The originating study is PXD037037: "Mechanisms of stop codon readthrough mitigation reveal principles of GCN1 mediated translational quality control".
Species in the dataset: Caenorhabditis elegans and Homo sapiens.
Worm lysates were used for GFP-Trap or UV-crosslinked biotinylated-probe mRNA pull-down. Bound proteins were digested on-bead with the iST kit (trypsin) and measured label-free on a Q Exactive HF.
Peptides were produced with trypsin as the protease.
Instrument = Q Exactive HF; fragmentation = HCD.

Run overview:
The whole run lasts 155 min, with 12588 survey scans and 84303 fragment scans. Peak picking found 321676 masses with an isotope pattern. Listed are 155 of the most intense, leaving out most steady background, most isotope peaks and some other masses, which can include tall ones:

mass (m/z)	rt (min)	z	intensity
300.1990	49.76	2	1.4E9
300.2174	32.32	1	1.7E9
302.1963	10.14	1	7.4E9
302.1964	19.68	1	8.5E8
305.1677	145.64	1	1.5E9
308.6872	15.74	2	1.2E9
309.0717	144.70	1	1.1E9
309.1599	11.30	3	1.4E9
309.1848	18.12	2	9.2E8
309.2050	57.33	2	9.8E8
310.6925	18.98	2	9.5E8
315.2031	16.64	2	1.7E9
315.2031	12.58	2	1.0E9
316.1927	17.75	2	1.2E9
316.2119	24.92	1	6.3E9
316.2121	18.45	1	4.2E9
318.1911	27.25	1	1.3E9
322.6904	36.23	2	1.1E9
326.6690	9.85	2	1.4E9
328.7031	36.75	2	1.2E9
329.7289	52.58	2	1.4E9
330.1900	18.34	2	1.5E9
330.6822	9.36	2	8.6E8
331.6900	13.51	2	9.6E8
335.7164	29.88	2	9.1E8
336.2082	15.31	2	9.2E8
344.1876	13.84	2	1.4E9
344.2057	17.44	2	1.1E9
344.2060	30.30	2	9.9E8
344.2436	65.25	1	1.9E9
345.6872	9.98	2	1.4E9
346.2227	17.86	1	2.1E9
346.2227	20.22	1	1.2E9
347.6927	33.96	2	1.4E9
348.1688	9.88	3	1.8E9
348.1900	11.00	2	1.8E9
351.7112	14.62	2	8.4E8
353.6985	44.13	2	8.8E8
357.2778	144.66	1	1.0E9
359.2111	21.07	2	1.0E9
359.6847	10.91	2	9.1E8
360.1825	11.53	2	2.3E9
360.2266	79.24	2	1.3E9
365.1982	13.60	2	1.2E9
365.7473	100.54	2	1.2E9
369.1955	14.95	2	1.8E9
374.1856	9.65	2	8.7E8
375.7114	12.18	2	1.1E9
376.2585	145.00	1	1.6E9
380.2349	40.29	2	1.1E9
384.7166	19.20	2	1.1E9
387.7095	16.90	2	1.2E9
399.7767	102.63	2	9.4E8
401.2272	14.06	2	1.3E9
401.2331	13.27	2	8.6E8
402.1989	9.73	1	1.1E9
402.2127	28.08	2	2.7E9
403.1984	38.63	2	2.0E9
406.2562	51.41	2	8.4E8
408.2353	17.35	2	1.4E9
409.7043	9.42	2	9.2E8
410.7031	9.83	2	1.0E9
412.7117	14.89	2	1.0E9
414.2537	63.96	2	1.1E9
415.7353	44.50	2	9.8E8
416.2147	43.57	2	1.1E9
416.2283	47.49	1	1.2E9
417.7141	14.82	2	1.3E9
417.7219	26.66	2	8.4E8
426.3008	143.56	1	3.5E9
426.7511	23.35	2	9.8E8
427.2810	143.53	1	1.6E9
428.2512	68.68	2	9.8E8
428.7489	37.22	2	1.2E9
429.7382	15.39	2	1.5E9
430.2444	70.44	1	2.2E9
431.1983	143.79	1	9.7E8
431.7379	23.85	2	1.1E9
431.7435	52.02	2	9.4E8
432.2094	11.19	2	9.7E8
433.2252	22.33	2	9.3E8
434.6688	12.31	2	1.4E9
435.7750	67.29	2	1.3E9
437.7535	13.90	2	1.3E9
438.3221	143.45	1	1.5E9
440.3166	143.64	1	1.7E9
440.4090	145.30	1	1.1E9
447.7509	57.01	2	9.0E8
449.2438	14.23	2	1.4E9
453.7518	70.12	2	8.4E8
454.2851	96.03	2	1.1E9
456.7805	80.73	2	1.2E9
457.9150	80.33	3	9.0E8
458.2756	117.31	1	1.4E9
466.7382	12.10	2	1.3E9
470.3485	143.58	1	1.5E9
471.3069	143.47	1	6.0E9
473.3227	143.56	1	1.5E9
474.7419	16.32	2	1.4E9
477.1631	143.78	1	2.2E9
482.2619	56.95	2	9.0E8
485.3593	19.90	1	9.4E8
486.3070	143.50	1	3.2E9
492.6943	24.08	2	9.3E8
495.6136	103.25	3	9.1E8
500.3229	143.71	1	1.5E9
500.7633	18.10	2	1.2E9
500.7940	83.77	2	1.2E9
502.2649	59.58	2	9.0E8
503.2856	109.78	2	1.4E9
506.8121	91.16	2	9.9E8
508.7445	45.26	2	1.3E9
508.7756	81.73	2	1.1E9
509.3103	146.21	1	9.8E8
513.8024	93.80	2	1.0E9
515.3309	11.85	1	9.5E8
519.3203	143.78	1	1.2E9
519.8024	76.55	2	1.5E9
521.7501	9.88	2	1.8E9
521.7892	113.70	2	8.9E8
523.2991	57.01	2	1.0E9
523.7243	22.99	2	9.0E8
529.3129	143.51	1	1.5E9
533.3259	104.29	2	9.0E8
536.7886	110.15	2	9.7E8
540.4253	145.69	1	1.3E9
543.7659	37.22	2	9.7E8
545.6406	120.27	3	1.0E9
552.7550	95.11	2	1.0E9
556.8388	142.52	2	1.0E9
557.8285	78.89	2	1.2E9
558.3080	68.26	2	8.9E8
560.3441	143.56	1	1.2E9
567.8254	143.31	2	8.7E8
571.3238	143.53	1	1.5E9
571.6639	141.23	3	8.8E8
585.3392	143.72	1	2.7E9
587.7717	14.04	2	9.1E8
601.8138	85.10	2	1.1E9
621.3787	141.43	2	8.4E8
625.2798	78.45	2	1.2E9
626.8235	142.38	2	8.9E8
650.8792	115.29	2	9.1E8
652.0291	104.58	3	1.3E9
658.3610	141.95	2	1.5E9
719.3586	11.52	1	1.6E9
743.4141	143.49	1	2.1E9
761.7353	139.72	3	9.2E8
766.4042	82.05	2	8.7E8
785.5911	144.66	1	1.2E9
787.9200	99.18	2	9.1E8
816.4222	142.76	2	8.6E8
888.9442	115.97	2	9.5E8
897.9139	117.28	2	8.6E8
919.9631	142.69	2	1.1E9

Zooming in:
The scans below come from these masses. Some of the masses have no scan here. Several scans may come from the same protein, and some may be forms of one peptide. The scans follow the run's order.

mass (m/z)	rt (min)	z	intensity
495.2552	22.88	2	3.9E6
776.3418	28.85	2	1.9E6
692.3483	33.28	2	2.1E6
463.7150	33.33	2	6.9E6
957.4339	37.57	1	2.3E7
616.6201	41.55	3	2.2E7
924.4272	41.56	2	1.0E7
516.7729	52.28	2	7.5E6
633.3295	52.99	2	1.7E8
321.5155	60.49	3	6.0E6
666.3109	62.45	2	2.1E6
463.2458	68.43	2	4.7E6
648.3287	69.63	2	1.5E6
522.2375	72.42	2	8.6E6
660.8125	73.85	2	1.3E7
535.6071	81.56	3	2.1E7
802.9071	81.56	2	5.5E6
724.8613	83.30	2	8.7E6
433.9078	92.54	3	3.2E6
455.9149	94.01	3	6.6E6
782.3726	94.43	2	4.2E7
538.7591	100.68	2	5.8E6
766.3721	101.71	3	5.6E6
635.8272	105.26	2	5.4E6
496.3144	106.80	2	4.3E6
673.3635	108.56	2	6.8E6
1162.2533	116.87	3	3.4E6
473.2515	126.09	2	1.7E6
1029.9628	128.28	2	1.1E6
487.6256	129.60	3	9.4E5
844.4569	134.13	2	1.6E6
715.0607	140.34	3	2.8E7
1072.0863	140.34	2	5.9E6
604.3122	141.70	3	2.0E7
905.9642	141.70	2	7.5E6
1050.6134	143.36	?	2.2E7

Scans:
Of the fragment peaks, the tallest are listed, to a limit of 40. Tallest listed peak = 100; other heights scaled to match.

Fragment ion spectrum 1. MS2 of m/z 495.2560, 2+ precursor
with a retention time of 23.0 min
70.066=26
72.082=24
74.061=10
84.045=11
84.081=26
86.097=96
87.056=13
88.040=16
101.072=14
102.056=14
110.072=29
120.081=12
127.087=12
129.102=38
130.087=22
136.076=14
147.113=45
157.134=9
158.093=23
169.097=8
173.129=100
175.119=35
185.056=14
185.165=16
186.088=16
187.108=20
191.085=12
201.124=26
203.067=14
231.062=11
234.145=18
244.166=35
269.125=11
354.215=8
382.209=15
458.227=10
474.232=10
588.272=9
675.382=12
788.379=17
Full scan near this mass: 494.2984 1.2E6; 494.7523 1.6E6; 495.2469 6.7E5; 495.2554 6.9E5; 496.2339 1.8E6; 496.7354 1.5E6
First choice: NAETAISQR
Confidence in the match: very weak, 30%
Could also be: SIANETEPK at M+1 (very weak, 5%); none of these (moderate, 65%)
Another sequence also explains some of the peaks.
Source protein: Probable calcium-binding mitochondrial carrier K02F3.2 (K02F3.2, Q21153), if the peptide is right
Assigned peaks (first sequence):
74.061 imm(T)
84.045 imm(E-H2O)
86.097 imm(L/I)
87.056 a1
101.072 imm(Q)
102.056 imm(E)
158.093 a2
175.119 y1
186.088 b2
675.382 y6

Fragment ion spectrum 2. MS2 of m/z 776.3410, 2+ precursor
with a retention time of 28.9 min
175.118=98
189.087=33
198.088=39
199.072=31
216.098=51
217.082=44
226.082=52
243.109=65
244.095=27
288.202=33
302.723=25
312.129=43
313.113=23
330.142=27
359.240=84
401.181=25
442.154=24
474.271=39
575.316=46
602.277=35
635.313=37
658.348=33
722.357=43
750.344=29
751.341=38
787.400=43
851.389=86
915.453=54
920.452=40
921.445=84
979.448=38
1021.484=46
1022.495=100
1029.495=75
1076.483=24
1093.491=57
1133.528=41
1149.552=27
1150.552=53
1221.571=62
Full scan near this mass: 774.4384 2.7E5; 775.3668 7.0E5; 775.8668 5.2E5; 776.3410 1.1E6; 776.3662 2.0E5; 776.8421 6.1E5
First choice: DTNQNQEM[Oxidation]TDAIR
Confidence in the match: very strong, 99%
Source protein: Tripeptidyl-peptidase 2 (tpp-2, Q09541)
Assigned peaks:
175.118 y1
189.087 a2
198.088 TN-H2O internal
199.072 b2-H2O
216.098 TN internal
217.082 b2
243.109 NQ internal
288.202 y2
313.113 b3-H2O
359.240 y3
442.154 b4-NH3
474.271 y4
575.316 y5
602.277 y10-H2O++
658.348 y6-CH4SO
722.357 y6
787.400 y7-CH4SO
851.389 y7
915.453 y8-CH4SO
979.448 y8
1029.495 y9-CH4SO
1076.483 y9-NH3
1093.491 y9
1221.571 y10
Another precursor seems to contribute: GGSQAQTGIDASASSGR, 2+, precursor 775.37. Ions: b4 330.142, b5 401.181, y7 635.313, y12 1149.552

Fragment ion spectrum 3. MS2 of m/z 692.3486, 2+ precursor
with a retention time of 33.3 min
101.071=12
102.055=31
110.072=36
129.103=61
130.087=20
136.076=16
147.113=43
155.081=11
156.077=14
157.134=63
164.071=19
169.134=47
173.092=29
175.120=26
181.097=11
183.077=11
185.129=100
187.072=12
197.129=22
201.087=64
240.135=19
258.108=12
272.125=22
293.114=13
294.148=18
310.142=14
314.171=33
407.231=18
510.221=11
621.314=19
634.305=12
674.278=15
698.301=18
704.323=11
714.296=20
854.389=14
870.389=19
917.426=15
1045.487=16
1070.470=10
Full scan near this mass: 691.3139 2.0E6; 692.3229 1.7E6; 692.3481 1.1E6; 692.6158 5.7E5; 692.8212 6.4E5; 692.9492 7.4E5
First choice: AAPVQNVQNDAEK
Confidence in the match: strong, 90%
Source protein: Ataxin-2 homolog (atx-2, G5ED29)
Assigned peaks:
101.071 imm(Q)
102.055 imm(E)
129.103 y1-H2O
130.087 y1-NH3
147.113 y1
240.135 b3
621.314 y11++
704.323 y6
917.426 y8
1045.487 y9

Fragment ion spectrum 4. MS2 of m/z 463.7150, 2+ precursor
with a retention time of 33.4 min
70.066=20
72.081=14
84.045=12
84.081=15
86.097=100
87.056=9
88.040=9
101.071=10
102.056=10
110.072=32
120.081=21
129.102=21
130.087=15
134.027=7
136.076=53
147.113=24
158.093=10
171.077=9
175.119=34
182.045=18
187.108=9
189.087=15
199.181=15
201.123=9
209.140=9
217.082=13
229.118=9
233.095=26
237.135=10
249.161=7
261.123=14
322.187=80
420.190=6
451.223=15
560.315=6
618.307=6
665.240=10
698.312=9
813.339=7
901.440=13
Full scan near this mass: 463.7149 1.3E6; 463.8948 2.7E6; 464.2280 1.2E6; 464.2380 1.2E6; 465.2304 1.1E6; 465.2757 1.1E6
First choice: IDSSFSDR
Confidence in the match: weak, 60%
Could also be: none of these (weak, 40%)
Source protein: DnaJ homolog subfamily C member 16 (dnj-8, Q95QQ1), if the peptide is right
Assigned peaks:
86.097 imm(L/I)
88.040 imm(D)
120.081 imm(F)
158.093 y1-NH3
175.119 y1
201.123 a2
229.118 b2
698.312 y6
813.339 y7

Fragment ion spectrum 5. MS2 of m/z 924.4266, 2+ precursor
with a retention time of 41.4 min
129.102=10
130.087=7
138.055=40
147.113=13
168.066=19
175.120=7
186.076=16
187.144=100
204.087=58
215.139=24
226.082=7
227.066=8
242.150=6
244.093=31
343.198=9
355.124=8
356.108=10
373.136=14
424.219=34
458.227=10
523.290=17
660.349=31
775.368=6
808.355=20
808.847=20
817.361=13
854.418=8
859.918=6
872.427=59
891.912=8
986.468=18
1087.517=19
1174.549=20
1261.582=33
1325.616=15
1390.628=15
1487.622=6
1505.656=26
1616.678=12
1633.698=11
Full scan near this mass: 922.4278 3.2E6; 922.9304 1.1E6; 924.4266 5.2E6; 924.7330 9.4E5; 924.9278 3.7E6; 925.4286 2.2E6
First choice: TIQDESSTNPDHVGGYK
Confidence in the match: very strong, 99%
Source protein: Probable calcium-binding mitochondrial carrier K02F3.2 (K02F3.2, Q21153)
Assigned peaks:
129.102 y1-H2O
130.087 y1-NH3
147.113 y1
187.144 a2
215.139 b2
242.150 IQ internal
244.093 QD internal
343.198 b3
355.124 QDE-H2O internal
373.136 QDE internal
424.219 y4
458.227 b4
523.290 y5
660.349 y6
775.368 y7
808.355 y15-H2O++
808.847 y15-NH3++
817.361 y15++
854.418 y8-H2O
872.427 y8
986.468 y9
1087.517 y10
1174.549 y11
1261.582 y12
1390.628 y13
1487.622 y14-H2O
1505.656 y14
1616.678 y15-NH3
1633.698 y15

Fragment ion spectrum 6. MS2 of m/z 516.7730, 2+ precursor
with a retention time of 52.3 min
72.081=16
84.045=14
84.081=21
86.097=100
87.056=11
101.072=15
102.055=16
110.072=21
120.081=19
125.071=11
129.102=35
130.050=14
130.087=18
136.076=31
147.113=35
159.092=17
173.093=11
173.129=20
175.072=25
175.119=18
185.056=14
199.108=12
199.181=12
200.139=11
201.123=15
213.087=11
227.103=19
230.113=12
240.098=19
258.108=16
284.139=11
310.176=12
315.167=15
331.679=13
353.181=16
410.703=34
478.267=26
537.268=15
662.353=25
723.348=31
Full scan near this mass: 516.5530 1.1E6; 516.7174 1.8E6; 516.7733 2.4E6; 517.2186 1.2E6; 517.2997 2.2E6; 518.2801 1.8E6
First choice: QEIPSPAYK
Confidence in the match: very strong, 99%
Source protein: Phenylalanine--tRNA ligase beta subunit (fars-3, Q19713)
Assigned peaks:
84.045 imm(E-H2O)
84.081 imm(K-NH3)
86.097 imm(L/I)
101.072 a1
102.055 imm(E)
129.102 y1-H2O
130.087 y1-NH3
136.076 imm(Y)
147.113 y1
230.113 a2
240.098 b2-H2O
258.108 b2
310.176 y2
331.679 y6++
353.181 b3-H2O
478.267 y4
537.268 b5-H2O
662.353 y6

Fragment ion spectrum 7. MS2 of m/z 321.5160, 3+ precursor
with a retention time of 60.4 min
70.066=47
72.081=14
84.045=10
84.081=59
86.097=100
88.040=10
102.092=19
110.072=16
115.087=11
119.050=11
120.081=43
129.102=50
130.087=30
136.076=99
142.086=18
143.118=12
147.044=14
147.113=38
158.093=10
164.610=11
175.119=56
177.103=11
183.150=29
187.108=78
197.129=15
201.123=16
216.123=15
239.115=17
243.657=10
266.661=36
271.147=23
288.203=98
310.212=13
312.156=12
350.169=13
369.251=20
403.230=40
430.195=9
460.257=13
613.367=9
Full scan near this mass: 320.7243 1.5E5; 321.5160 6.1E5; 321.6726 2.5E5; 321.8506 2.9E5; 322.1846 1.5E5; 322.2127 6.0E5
First choice: unknown

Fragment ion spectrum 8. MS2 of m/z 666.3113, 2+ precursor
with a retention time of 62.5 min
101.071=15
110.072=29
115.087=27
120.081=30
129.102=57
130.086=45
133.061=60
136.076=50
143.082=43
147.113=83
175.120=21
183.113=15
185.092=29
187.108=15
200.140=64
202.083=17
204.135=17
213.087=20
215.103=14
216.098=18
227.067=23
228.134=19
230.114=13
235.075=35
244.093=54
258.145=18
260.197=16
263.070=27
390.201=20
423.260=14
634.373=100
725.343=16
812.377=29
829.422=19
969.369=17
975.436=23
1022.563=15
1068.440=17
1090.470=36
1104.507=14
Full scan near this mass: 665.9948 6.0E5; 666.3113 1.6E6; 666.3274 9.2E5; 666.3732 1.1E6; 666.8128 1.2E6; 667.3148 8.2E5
First choice: AAVDYSTSFNEK
Confidence in the match: very strong, 99%
Source protein: C-type lectin domain-containing protein (clec-223, O17562)
Assigned peaks:
115.087 a2
120.081 imm(F)
129.102 y1-H2O
130.086 y1-NH3
136.076 imm(Y)
143.082 b2
147.113 y1
258.145 y2-H2O
390.201 y3
725.343 y6
812.377 y7
975.436 y8
1090.470 y9

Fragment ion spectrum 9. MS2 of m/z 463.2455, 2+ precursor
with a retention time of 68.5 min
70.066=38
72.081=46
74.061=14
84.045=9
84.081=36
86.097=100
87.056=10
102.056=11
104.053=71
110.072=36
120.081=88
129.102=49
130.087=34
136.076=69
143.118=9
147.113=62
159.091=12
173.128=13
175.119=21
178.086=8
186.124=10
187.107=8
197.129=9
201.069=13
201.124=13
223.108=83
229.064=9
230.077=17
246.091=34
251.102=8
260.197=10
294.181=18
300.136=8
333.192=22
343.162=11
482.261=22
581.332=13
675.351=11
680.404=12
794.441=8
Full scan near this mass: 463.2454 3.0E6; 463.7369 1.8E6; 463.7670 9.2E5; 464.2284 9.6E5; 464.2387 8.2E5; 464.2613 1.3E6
First choice: MNVVSTFK
Confidence in the match: very strong, 99%
Source protein: Ataxin-2 homolog (atx-2, G5ED29)
Assigned peaks:
72.081 imm(V)
74.061 imm(T)
84.081 imm(K-NH3)
87.056 imm(N)
104.053 imm(M)
120.081 imm(F)
129.102 y1-H2O
130.087 y1-NH3
147.113 y1
229.064 b2-NH3
246.091 b2
294.181 y2
482.261 y4
581.332 y5
680.404 y6
794.441 y7

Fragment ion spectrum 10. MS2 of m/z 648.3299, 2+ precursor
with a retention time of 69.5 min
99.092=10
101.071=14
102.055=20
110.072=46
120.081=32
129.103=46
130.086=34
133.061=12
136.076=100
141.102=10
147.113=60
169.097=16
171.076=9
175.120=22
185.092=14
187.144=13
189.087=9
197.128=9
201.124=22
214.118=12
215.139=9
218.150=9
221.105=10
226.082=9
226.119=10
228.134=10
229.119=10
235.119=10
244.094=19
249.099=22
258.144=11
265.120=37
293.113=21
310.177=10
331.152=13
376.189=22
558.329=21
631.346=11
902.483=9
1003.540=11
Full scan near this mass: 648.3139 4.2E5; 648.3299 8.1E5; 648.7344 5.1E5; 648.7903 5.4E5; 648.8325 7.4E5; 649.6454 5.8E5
First choice: YETASLDQLQK
Confidence in the match: strong, 90%
Source protein: PRotein arginine MethylTransferase (prmt-9, O02325)
Assigned peaks:
101.071 imm(Q)
102.055 imm(E)
129.103 y1-H2O
130.086 y1-NH3
136.076 imm(Y)
147.113 y1
258.144 y2-NH3
265.120 a2
293.113 b2
631.346 y5
1003.540 y9

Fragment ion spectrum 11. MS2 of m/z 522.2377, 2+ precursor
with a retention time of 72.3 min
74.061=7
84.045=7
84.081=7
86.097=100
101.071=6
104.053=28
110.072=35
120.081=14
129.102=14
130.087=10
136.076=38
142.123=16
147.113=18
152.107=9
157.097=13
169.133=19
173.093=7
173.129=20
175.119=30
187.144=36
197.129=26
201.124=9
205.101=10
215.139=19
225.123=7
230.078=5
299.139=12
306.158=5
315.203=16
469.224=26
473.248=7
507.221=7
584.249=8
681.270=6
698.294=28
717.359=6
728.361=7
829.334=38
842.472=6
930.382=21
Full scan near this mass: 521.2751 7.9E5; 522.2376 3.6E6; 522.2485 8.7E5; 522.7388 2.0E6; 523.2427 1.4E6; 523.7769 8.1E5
First choice: LTMNDYMR
Confidence in the match: very strong, 99%
Source protein: Probable calcium-binding mitochondrial carrier K02F3.2 (K02F3.2, Q21153)
Assigned peaks:
74.061 imm(T)
86.097 imm(L/I)
104.053 imm(M)
136.076 imm(Y)
175.119 y1
187.144 a2
197.129 b2-H2O
215.139 b2
230.078 ND internal
306.158 y2
469.224 y3
584.249 y4
681.270 y5-NH3
698.294 y5
829.334 y6
930.382 y7

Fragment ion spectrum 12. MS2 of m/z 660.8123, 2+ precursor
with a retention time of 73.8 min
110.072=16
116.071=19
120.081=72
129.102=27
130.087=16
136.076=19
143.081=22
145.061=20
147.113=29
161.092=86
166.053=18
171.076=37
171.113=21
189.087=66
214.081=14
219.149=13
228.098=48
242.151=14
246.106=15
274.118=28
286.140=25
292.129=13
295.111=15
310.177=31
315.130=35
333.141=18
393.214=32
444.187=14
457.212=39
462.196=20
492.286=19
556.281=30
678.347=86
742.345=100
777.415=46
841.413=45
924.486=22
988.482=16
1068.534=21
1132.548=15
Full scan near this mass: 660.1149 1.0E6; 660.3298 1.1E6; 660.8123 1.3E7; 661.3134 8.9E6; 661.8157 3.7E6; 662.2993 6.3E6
First choice: TSGSFVGEVM[Oxidation]YK
Confidence in the match: very strong, 99%
Source protein: Probable calcium-binding mitochondrial carrier K02F3.2 (K02F3.2, Q21153)
Assigned peaks:
120.081 imm(F)
129.102 y1-H2O
130.087 y1-NH3
136.076 imm(Y)
145.061 SG internal
147.113 y1
161.092 a2
171.076 b2-H2O
189.087 b2
228.098 b3-H2O
246.106 b3
274.118 GSF-H2O internal
286.140 VGE internal
292.129 GSF internal
310.177 y2
315.130 b4-H2O
333.141 b4
393.214 y3-CH4SO
457.212 y3
462.196 b5-H2O
492.286 y4-CH4SO
556.281 y4
678.347 y6-CH4SO
742.345 y6
777.415 y7-CH4SO
841.413 y7
924.486 y8-CH4SO
988.482 y8
1068.534 y10-CH4SO

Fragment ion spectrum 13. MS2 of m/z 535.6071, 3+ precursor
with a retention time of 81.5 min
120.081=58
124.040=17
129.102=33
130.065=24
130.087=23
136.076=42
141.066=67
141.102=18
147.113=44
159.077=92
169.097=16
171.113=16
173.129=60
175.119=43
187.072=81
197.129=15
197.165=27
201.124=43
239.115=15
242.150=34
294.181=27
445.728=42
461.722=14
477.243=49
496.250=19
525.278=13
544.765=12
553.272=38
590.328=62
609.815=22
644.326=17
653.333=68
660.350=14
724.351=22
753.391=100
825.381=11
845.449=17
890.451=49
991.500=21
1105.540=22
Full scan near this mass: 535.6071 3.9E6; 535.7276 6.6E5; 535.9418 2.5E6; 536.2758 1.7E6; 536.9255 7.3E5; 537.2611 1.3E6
First choice: GEISLNTHYLSTNR
Confidence in the match: very strong, 99%
Source protein: MARVEL domain-containing protein (CELE_M60.4, H2KZR1)
Assigned peaks:
136.076 imm(Y)
159.077 a2
173.129 IS-CO internal
175.119 y1
187.072 b2
201.124 IS internal
239.115 TH internal
445.728 y7++
477.243 y4
496.250 y8++
544.765 y9-NH3++
553.272 y9++
590.328 y5
609.815 y10++
644.326 y11-H2O++
653.333 y11++
753.391 y6
890.451 y7
991.500 y8
1105.540 y9

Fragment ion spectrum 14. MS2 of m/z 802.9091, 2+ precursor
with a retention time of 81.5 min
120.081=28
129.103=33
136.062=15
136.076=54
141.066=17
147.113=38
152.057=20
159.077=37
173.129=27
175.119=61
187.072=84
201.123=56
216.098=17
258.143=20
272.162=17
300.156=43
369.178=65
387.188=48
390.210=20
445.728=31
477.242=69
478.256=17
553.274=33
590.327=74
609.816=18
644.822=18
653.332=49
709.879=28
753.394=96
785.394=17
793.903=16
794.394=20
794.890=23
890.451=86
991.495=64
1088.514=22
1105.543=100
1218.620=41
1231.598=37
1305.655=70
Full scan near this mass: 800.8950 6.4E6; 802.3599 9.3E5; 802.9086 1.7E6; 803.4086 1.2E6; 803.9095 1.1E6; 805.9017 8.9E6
Same neutral mass as scan 13, in a different charge state and at about the same time. The peaks in common include scan 13's y6, y7, y7++, y8, y9, y9++, y10++ and y11++.
First choice: GEISLNTHYLSTNR
Confidence in the match: very strong, 99%
Source protein: MARVEL domain-containing protein (CELE_M60.4, H2KZR1)
Assigned peaks:
136.076 imm(Y)
159.077 a2
173.129 IS-CO internal
175.119 y1
187.072 b2
201.123 IS internal
216.098 NT internal
272.162 a3
300.156 b3
369.178 b4-H2O
387.188 b4
390.210 y3
445.728 y7++
477.242 y4
553.274 y9++
590.327 y5
609.816 y10++
644.822 y11-NH3++
653.332 y11++
709.879 y12++
753.394 y6
793.903 parent-H2O++
794.394 parent-NH3++
794.890 parent-NH3++ iso1
890.451 y7
991.495 y8
1088.514 y9-NH3
1105.543 y9
1218.620 y10
1305.655 y11

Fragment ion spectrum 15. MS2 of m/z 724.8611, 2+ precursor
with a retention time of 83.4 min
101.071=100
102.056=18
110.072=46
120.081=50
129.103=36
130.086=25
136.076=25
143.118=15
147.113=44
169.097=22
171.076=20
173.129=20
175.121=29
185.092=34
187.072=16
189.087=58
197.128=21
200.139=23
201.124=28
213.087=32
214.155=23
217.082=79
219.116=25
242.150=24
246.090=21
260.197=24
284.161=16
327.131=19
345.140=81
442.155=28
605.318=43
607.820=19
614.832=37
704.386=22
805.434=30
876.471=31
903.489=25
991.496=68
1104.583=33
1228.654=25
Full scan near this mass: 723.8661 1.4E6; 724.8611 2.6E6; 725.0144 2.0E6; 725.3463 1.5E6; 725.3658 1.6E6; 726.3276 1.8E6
First choice: SEQIDATVSEELK
Confidence in the match: very strong, 99%
Source protein: Tripeptidyl-peptidase 2 (tpp-2, Q09541)
Assigned peaks:
101.071 imm(Q)
102.056 imm(E)
129.103 y1-H2O
130.086 y1-NH3
147.113 y1
173.129 TV-CO internal
187.072 DA internal
189.087 a2
201.124 TV internal
214.155 QI-CO internal
217.082 b2
242.150 QI internal
260.197 y2
327.131 b3-H2O
345.140 b3
605.318 y5
607.820 y11-H2O++
704.386 y6
805.434 y7
876.471 y8
991.496 y9
1104.583 y10

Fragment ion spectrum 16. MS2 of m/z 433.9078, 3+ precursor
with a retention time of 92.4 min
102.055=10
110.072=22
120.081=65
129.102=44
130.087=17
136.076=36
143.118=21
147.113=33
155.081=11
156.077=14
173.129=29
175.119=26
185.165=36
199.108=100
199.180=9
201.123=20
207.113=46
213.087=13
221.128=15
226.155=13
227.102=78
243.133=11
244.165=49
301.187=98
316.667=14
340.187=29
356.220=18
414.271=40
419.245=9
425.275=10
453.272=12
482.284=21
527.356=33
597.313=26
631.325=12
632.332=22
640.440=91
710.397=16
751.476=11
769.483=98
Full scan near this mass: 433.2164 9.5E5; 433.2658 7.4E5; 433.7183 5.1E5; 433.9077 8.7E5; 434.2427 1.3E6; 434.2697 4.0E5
First choice: IVETFLDAHVR
Confidence in the match: strong, 90%
Source protein: PRotein arginine MethylTransferase (prmt-9, O02325)
Assigned peaks:
102.055 imm(E)
110.072 imm(H)
120.081 imm(F)
175.119 y1
185.165 a2
482.284 y4
597.313 y5
710.397 y6

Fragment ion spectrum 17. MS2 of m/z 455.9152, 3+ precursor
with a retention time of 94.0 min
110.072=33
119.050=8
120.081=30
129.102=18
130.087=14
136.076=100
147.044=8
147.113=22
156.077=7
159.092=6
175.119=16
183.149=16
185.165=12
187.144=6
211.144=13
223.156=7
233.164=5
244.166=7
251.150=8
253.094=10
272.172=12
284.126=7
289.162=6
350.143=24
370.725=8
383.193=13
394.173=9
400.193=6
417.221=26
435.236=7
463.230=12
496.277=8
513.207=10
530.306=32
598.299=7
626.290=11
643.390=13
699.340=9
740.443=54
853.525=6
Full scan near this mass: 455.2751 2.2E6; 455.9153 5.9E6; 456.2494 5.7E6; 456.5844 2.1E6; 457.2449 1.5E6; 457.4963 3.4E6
First choice: YPDHLPLLQNR
Confidence in the match: very strong, 99%
Source protein: Tripeptidyl-peptidase 2 (tpp-2, Q09541)
Assigned peaks:
110.072 imm(H)
136.076 imm(Y)
175.119 y1
183.149 LP-CO internal
211.144 LP internal
223.156 HL-CO internal
251.150 HL internal
253.094 DH internal
289.162 y2
370.725 y6++
400.193 y3-NH3
417.221 y3
463.230 PDHL internal
513.207 b4
530.306 y4
598.299 a5
626.290 b5
643.390 y5
740.443 y6
853.525 y7

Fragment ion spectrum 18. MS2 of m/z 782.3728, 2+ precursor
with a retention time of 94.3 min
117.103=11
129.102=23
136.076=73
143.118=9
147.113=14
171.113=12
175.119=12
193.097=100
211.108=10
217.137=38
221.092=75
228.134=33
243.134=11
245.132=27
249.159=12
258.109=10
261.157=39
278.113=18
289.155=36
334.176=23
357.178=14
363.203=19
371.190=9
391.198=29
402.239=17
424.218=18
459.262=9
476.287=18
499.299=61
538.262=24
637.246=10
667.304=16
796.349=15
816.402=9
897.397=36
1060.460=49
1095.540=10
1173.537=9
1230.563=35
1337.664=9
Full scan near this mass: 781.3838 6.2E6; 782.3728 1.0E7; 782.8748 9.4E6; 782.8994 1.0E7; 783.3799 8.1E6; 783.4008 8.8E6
First choice: GYLGLYTEENYNK
Confidence in the match: very strong, 99%
Source protein: Probable calcium-binding mitochondrial carrier K02F3.2 (K02F3.2, Q21153)
Assigned peaks:
129.102 y1-H2O
136.076 imm(Y)
143.118 LG-CO internal
147.113 y1
171.113 LG internal
193.097 a2
221.092 b2
261.157 y2
278.113 NY internal
334.176 b3
363.203 a4
391.198 b4
424.218 y3
538.262 y4
667.304 y5
796.349 y6
897.397 y7
1060.460 y8
1173.537 y9
1230.563 y10

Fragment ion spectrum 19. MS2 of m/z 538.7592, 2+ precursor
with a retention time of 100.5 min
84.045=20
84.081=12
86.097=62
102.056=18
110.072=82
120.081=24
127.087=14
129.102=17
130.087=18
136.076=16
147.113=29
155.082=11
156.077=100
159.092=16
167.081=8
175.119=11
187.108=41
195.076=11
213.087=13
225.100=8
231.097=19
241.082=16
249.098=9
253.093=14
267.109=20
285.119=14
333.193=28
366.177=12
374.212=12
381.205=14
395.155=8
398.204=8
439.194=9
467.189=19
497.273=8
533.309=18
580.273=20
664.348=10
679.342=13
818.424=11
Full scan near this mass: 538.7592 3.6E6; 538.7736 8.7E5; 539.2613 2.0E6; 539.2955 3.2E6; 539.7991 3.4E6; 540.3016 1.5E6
First choice: EEGPMSLWK
Confidence in the match: very strong, 99%
Source protein: Probable calcium-binding mitochondrial carrier K02F3.2 (K02F3.2, Q21153)
Assigned peaks:
84.045 imm(E-H2O)
84.081 imm(K-NH3)
86.097 imm(L/I)
102.056 a1
129.102 y1-H2O
130.087 y1-NH3
147.113 y1
159.092 imm(W)
231.097 a2
241.082 b2-H2O
333.193 y2
381.205 y6++
395.155 b4-H2O
533.309 y4
664.348 y5
818.424 y7

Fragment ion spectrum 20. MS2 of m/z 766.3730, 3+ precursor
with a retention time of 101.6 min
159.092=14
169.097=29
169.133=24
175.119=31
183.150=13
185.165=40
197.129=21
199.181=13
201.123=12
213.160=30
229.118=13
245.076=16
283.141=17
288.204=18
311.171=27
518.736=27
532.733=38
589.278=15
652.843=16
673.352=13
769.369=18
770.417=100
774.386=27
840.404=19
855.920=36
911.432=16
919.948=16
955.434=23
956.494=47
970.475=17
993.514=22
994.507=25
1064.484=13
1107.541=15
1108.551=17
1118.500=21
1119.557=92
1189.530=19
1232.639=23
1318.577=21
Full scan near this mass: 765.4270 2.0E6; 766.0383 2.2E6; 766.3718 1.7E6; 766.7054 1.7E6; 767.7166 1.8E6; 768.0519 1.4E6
First choice: EDLTQYTTVEVVGTDEDRAR
Confidence in the match: strong, 90%
Source protein: Ataxin-2 homolog (atx-2, G5ED29)
Assigned peaks:
175.119 y1
245.076 b2
774.386 y14++
855.920 y15++
911.432 y16-NH3++
919.948 y16++
970.475 y17++
Another precursor seems to contribute: PANQQVEC[Carbamidomethyl]HIYWPQQELR, 3+, precursor 766.04. Ions: b2 169.097, b3 283.141, y2 288.204, y6 770.417, y7 956.494, y8 1119.557, y9 1232.639

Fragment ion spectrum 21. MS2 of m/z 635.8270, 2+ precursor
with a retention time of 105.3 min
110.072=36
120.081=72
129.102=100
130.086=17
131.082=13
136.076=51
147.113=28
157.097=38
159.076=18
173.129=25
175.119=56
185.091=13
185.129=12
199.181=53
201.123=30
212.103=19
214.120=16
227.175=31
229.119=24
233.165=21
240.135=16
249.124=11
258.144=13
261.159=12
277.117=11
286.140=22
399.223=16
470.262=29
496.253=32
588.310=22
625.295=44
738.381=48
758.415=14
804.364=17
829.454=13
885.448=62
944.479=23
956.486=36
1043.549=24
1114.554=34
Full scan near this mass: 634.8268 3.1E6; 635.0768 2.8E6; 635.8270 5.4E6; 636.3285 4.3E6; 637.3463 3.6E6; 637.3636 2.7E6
First choice: GVGTAFLESAYR
Confidence in the match: very strong, 99%
Source protein: Probable calcium-binding mitochondrial carrier K02F3.2 (K02F3.2, Q21153)
Assigned peaks:
120.081 imm(F)
129.102 a2
131.082 GT-CO internal
136.076 imm(Y)
157.097 b2
159.076 GT internal
175.119 y1
214.120 b3
233.165 FL-CO internal
240.135 VGT-H2O internal
258.144 VGT internal
261.159 FL internal
496.253 y4
625.295 y5
738.381 y6
885.448 y7
956.486 y8
1114.554 y10

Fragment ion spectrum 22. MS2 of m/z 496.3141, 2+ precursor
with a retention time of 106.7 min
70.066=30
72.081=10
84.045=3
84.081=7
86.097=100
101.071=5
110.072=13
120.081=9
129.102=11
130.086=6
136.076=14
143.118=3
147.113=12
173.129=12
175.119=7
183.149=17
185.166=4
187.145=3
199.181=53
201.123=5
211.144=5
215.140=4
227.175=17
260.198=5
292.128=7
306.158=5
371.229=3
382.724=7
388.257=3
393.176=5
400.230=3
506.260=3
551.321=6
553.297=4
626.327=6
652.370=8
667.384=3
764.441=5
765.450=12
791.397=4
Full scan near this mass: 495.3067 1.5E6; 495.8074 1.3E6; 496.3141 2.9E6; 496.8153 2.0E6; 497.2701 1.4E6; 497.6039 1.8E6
First choice: LLLTYQLK
Confidence in the match: very strong, 99%
Source protein: Tripeptidyl-peptidase 2 (tpp-2, Q09541)
Assigned peaks:
84.045 imm(Q-NH3)
84.081 imm(K-NH3)
86.097 imm(L/I)
101.071 imm(Q)
129.102 y1-H2O
130.086 y1-NH3
136.076 imm(Y)
147.113 y1
187.145 LT-CO internal
199.181 a2
215.140 LT internal
227.175 b2
260.198 y2
292.128 YQ internal
371.229 y3-NH3
388.257 y3
393.176 TYQ internal
506.260 LTYQ internal
551.321 y4
652.370 y5
765.450 y6

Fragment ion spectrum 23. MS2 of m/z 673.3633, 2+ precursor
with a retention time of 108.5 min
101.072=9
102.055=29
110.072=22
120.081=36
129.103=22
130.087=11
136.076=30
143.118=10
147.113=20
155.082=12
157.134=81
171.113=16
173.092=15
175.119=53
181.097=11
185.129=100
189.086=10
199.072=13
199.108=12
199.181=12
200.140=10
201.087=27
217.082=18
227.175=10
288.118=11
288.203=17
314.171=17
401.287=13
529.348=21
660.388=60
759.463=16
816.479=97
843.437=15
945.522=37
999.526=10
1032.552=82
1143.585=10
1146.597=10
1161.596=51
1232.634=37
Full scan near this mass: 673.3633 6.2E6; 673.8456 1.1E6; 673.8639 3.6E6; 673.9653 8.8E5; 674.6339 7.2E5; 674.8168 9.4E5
First choice: IAESEGVMQIIR
Confidence in the match: very strong, 99%
Source protein: CRAL-TRIO domain-containing protein (ctg-2, Q22467)
Assigned peaks:
101.072 imm(Q)
102.055 imm(E)
157.134 a2
173.092 AE-CO internal
175.119 y1
185.129 b2
189.086 ES-CO internal
199.072 ES-H2O internal
199.181 II-CO internal
201.087 AE internal
217.082 ES internal
227.175 II internal
288.118 AES internal
288.203 y2
314.171 b3
401.287 y3
529.348 y4
660.388 y5
759.463 y6
816.479 y7
945.522 y8
1032.552 y9
1143.585 y10-H2O
1161.596 y10
1232.634 y11

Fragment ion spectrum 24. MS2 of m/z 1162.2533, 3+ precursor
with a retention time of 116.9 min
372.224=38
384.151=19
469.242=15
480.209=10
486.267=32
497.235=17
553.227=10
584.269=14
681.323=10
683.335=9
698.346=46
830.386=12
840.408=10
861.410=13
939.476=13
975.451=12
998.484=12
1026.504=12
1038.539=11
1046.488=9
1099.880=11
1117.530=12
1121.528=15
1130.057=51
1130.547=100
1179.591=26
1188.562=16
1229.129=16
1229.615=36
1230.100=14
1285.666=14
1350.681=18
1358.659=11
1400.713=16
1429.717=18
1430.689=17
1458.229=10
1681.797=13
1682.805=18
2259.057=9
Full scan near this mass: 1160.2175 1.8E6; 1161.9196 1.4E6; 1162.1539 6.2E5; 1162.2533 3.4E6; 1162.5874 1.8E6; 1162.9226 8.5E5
First choice: VSPDGNLTEIVVPSGAHGSHVAGIAAANYPDNPQK at M+2
Confidence in the match: strong, 90%
Source protein: Tripeptidyl-peptidase 2 (tpp-2, Q09541)
Assigned peaks:
372.224 y3
384.151 PDGN internal
469.242 y4-NH3
486.267 y4
497.235 PDGNL internal
553.227 b6-NH3
584.269 y5-NH3
681.323 y6-NH3
683.335 b7
698.346 y6
861.410 y7
975.451 y8
1026.504 b10
1046.488 y9
1117.530 y10
1121.528 y23-NH3++
1130.057 y23++
1179.591 y24++
1188.562 y11
1229.129 y25++
1285.666 y26++
1358.659 y13
1400.713 y28++
1429.717 y14
2259.057 y23

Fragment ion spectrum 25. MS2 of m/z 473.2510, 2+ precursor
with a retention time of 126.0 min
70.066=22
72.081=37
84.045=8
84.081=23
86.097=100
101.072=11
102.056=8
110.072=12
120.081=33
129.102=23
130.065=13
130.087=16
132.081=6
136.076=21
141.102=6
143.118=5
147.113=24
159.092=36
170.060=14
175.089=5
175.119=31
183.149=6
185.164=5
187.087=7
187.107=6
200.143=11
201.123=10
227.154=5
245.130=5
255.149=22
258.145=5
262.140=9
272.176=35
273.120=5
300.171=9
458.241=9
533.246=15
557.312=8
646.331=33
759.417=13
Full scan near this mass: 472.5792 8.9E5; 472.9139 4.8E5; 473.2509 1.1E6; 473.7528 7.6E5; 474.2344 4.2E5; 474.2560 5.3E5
First choice: WLIGWDR
Confidence in the match: very strong, 98%
Source protein: CRAL-TRIO domain-containing protein (ctg-2, Q22467)
Assigned peaks:
86.097 imm(L/I)
159.092 imm(W)
175.119 y1
272.176 a2
273.120 y2-NH3
300.171 b2
533.246 y4
646.331 y5
759.417 y6

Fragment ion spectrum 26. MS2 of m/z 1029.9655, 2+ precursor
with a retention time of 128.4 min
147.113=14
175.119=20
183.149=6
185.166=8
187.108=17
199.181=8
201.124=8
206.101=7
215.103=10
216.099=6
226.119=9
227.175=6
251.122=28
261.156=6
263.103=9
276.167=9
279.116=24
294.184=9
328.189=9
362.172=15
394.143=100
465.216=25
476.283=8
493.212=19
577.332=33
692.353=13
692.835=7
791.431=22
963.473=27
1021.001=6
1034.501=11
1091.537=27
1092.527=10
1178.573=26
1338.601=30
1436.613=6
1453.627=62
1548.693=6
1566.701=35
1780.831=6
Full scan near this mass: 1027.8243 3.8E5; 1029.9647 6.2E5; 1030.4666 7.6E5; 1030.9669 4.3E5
First choice: MFDVIDC[Carbamidomethyl]SGAGDVDTSITR
Confidence in the match: very strong, 99%
Source protein: Tripeptidyl-peptidase 2 (tpp-2, Q09541)
Assigned peaks:
175.119 y1
187.108 DV-CO internal
201.124 SI internal
215.103 DV internal
216.099 SGA internal
251.122 a2
263.103 FD internal
276.167 y2
279.116 b2
328.189 DVI internal
362.172 FDV internal
394.143 b3
465.216 a4
476.283 y4
493.212 b4
577.332 y5
692.353 y6
791.431 y7
963.473 y9
1034.501 y10
1091.537 y11
1178.573 y12
1338.601 y13
1436.613 y14-NH3
1453.627 y14
1548.693 y15-H2O
1566.701 y15

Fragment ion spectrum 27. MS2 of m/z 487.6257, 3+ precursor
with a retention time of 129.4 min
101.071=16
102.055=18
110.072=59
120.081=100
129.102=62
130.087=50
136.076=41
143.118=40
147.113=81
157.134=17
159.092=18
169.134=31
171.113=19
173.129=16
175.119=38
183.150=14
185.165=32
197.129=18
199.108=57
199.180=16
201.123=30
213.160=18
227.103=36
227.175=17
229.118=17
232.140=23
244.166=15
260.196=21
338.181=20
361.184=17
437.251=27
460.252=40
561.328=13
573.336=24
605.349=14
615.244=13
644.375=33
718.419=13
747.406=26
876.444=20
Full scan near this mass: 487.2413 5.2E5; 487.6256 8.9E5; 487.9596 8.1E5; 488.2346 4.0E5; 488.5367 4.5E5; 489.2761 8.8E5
First choice: ISHVPALVAIVEGR
Confidence in the match: very strong, 99%
Source protein: DnaJ homolog subfamily C member 16 (dnj-8, Q95QQ1)
Assigned peaks:
102.055 imm(E)
110.072 imm(H)
173.129 a2
175.119 y1
201.123 b2
232.140 y2
338.181 b3
361.184 y3
437.251 b4
460.252 y4
573.336 y5
605.349 b6
644.375 y6
718.419 b7

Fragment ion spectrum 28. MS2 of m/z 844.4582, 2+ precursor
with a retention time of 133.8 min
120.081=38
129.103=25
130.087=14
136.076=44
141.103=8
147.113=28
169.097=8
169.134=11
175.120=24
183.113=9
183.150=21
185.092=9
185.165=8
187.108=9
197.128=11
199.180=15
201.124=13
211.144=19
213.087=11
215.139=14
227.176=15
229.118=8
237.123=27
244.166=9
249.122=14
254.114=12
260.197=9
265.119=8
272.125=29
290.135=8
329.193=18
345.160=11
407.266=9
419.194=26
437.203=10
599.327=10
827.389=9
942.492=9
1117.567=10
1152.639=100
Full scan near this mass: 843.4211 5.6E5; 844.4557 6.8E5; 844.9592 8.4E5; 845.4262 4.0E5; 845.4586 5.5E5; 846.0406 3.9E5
First choice: STTFVPITLEGNVPGR
Confidence in the match: strong, 90%
Source protein: CRAL-TRIO domain-containing protein (ctg-2, Q22467)
Assigned peaks:
120.081 imm(F)
175.120 y1
272.125 b3-H2O
290.135 b3
329.193 y3
419.194 b4-H2O
437.203 b4
599.327 y6
942.492 y9
1152.639 y11

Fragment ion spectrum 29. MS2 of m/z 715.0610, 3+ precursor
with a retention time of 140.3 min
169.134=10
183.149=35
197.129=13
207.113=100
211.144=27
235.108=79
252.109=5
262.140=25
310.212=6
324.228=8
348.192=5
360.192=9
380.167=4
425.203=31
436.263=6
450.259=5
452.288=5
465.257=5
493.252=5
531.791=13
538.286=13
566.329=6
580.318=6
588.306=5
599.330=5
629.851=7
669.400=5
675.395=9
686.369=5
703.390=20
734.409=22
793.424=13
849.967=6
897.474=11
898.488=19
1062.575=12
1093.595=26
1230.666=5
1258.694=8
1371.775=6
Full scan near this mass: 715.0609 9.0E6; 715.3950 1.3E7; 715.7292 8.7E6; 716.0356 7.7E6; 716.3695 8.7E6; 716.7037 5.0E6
First choice: AYLPIIQNHPVYPVIYDK
Confidence in the match: very strong, 99%
Source protein: Phenylalanine--tRNA ligase beta subunit (fars-3, Q19713)
Assigned peaks:
169.134 PV-CO internal
183.149 LP-CO internal
197.129 PV internal
207.113 a2
211.144 LP internal
235.108 b2
252.109 NH internal
262.140 y2
310.212 PVI internal
324.228 LPI internal
348.192 b3
360.192 PVY internal
380.167 QNH internal
425.203 y3
452.288 PIIQ internal
493.252 IQNH internal
538.286 y4
566.329 PIIQN internal
588.306 PVIYD internal
599.330 y15+++
669.400 PVYPVI internal
703.390 PIIQNH internal
734.409 y6
793.424 y13++
849.967 y14++
897.474 y7
898.488 y15++
1093.595 y9

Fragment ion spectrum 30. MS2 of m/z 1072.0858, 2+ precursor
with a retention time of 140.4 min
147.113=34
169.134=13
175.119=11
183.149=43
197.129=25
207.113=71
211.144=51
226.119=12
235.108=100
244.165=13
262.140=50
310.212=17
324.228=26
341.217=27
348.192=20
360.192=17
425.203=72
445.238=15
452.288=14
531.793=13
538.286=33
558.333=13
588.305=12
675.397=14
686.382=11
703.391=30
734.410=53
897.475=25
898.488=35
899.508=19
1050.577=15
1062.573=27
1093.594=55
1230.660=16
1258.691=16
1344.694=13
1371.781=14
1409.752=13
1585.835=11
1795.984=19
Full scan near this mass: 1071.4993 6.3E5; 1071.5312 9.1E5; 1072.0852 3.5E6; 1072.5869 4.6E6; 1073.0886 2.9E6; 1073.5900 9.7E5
The same neutral mass as scan 29, in a different charge state and at about the same time. The peaks in common include that scan's b3, y2, y3, y4, y6, y7, y9 and y15++.
First choice: AYLPIIQNHPVYPVIYDK
Confidence in the match: very strong, 99%
Source protein: Phenylalanine--tRNA ligase beta subunit (fars-3, Q19713)
Assigned peaks:
147.113 y1
169.134 PV-CO internal
183.149 LP-CO internal
197.129 PV internal
207.113 a2
211.144 LP internal
235.108 b2
262.140 y2
310.212 PVI internal
324.228 LPI internal
348.192 b3
360.192 PVY internal
425.203 y3
445.238 b4
452.288 PIIQ internal
538.286 y4
558.333 b5
588.305 PVIYD internal
703.391 PIIQNH internal
734.410 y6
897.475 y7
898.488 y15++
1050.577 b9
1093.594 y9
1230.660 y10
1344.694 y11
1409.752 b12
1585.835 y13
1795.984 y15

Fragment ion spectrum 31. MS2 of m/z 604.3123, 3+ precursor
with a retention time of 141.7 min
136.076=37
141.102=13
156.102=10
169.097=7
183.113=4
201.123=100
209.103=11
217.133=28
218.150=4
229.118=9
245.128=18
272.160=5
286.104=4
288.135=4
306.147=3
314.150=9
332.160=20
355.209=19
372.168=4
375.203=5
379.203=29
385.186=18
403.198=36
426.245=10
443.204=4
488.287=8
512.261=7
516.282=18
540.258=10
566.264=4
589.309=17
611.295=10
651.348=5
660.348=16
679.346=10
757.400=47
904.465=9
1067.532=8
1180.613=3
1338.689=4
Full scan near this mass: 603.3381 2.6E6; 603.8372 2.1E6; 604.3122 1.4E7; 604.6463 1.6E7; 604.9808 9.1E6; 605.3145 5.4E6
First choice: DIPFSAIYFPAYAHAK
Confidence in the match: very strong, 99%
Source protein: Probable calcium-binding mitochondrial carrier K02F3.2 (K02F3.2, Q21153)
Assigned peaks:
136.076 imm(Y)
141.102 PA-CO internal
169.097 PA internal
201.123 a2
209.103 AH internal
217.133 PF-CO internal
218.150 y2
229.118 b2
245.128 PF internal
272.160 SAI internal
288.135 FSA-H2O internal
306.147 FSA internal
314.150 PFS-H2O internal
332.160 PFS internal
355.209 y3
372.168 YAH internal
379.203 y7++
403.198 PFSA internal
426.245 y4
443.204 AYAH internal
516.282 PFSAI internal
540.258 PAYAH internal
589.309 y5
611.295 PAYAHA internal
660.348 y6
679.346 PFSAIY internal
757.400 y7
904.465 y8
1067.532 y9
1180.613 y10
1338.689 y12

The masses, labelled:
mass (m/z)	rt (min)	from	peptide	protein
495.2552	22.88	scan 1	NAETAISQR (only a guess)	K02F3.2, if the peptide is right
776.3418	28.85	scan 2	DTNQNQEM[Oxidation]TDAIR	tpp-2
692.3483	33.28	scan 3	AAPVQNVQNDAEK	atx-2
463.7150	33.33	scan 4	IDSSFSDR (uncertain)	dnj-8, if the peptide is right
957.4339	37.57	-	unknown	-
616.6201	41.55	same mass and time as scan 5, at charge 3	TIQDESSTNPDHVGGYK	K02F3.2
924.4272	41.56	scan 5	TIQDESSTNPDHVGGYK	K02F3.2
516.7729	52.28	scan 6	QEIPSPAYK	fars-3
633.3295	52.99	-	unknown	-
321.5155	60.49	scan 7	unknown	-
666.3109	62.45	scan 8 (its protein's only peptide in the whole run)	AAVDYSTSFNEK	clec-223 (rests on one peptide)
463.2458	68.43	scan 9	MNVVSTFK	atx-2
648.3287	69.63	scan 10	YETASLDQLQK	prmt-9
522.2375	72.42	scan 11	LTMNDYMR	K02F3.2
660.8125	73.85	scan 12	TSGSFVGEVM[Oxidation]YK	K02F3.2
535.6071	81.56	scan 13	GEISLNTHYLSTNR	MARVEL domain-containing protein (H2KZR1)
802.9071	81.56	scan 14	GEISLNTHYLSTNR	MARVEL domain-containing protein (H2KZR1)
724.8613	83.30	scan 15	SEQIDATVSEELK	tpp-2
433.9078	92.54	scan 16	IVETFLDAHVR	prmt-9
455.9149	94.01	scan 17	YPDHLPLLQNR	tpp-2
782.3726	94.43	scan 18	GYLGLYTEENYNK	K02F3.2
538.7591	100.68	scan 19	EEGPMSLWK	K02F3.2
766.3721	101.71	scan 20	EDLTQYTTVEVVGTDEDRAR	atx-2
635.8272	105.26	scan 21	GVGTAFLESAYR	K02F3.2
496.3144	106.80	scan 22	LLLTYQLK	tpp-2
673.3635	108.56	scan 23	IAESEGVMQIIR	ctg-2
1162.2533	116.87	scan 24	VSPDGNLTEIVVPSGAHGSHVAGIAAANYPDNPQK at M+2	tpp-2
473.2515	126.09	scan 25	WLIGWDR	ctg-2
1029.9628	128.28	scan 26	MFDVIDC[Carbamidomethyl]SGAGDVDTSITR	tpp-2
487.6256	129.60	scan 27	ISHVPALVAIVEGR	dnj-8
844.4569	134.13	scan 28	STTFVPITLEGNVPGR	ctg-2
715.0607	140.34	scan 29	AYLPIIQNHPVYPVIYDK	fars-3
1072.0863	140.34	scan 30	AYLPIIQNHPVYPVIYDK	fars-3
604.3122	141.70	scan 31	DIPFSAIYFPAYAHAK	K02F3.2
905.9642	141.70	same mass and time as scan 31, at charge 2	DIPFSAIYFPAYAHAK	K02F3.2
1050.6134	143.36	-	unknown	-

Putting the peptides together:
- Scans 2, 15, 17, 22, 24 and 26: 6 peptides of Tripeptidyl-peptidase 2 (tpp-2, Q09541). These scans cover residues 113-131, 298-332, 878-885, 1071-1083, 1110-1120 and 1263-1275 of its 1374 residues.
- Scans 3, 9 and 20: 3 peptides of Ataxin-2 homolog (atx-2, G5ED29). These scans cover residues 171-198 and 454-466 of its 959 residues.
- Scans 5, 11, 12, 18, 19, 21 and 31: 7 peptides of Probable calcium-binding mitochondrial carrier K02F3.2 (K02F3.2, Q21153). These scans cover residues 83-95, 370-381, 411-422, 459-466, 543-558, 622-630 and 676-692 of its 716 residues. Scan 1 may belong here too.
- Scans 6, 29 and 30: 2 peptides of Phenylalanine--tRNA ligase beta subunit (fars-3, Q19713). These scans cover residues 89-97 and 210-227 of its 591 residues.
- Scans 10 and 16: 2 peptides of PRotein arginine MethylTransferase (prmt-9, O02325). These scans cover residues 250-260 and 442-452 of its 680 residues.
- Scans 23, 25 and 28: 3 peptides of CRAL-TRIO domain-containing protein (ctg-2, Q22467). These scans cover residues 54-60, 147-158 and 307-322 of its 408 residues.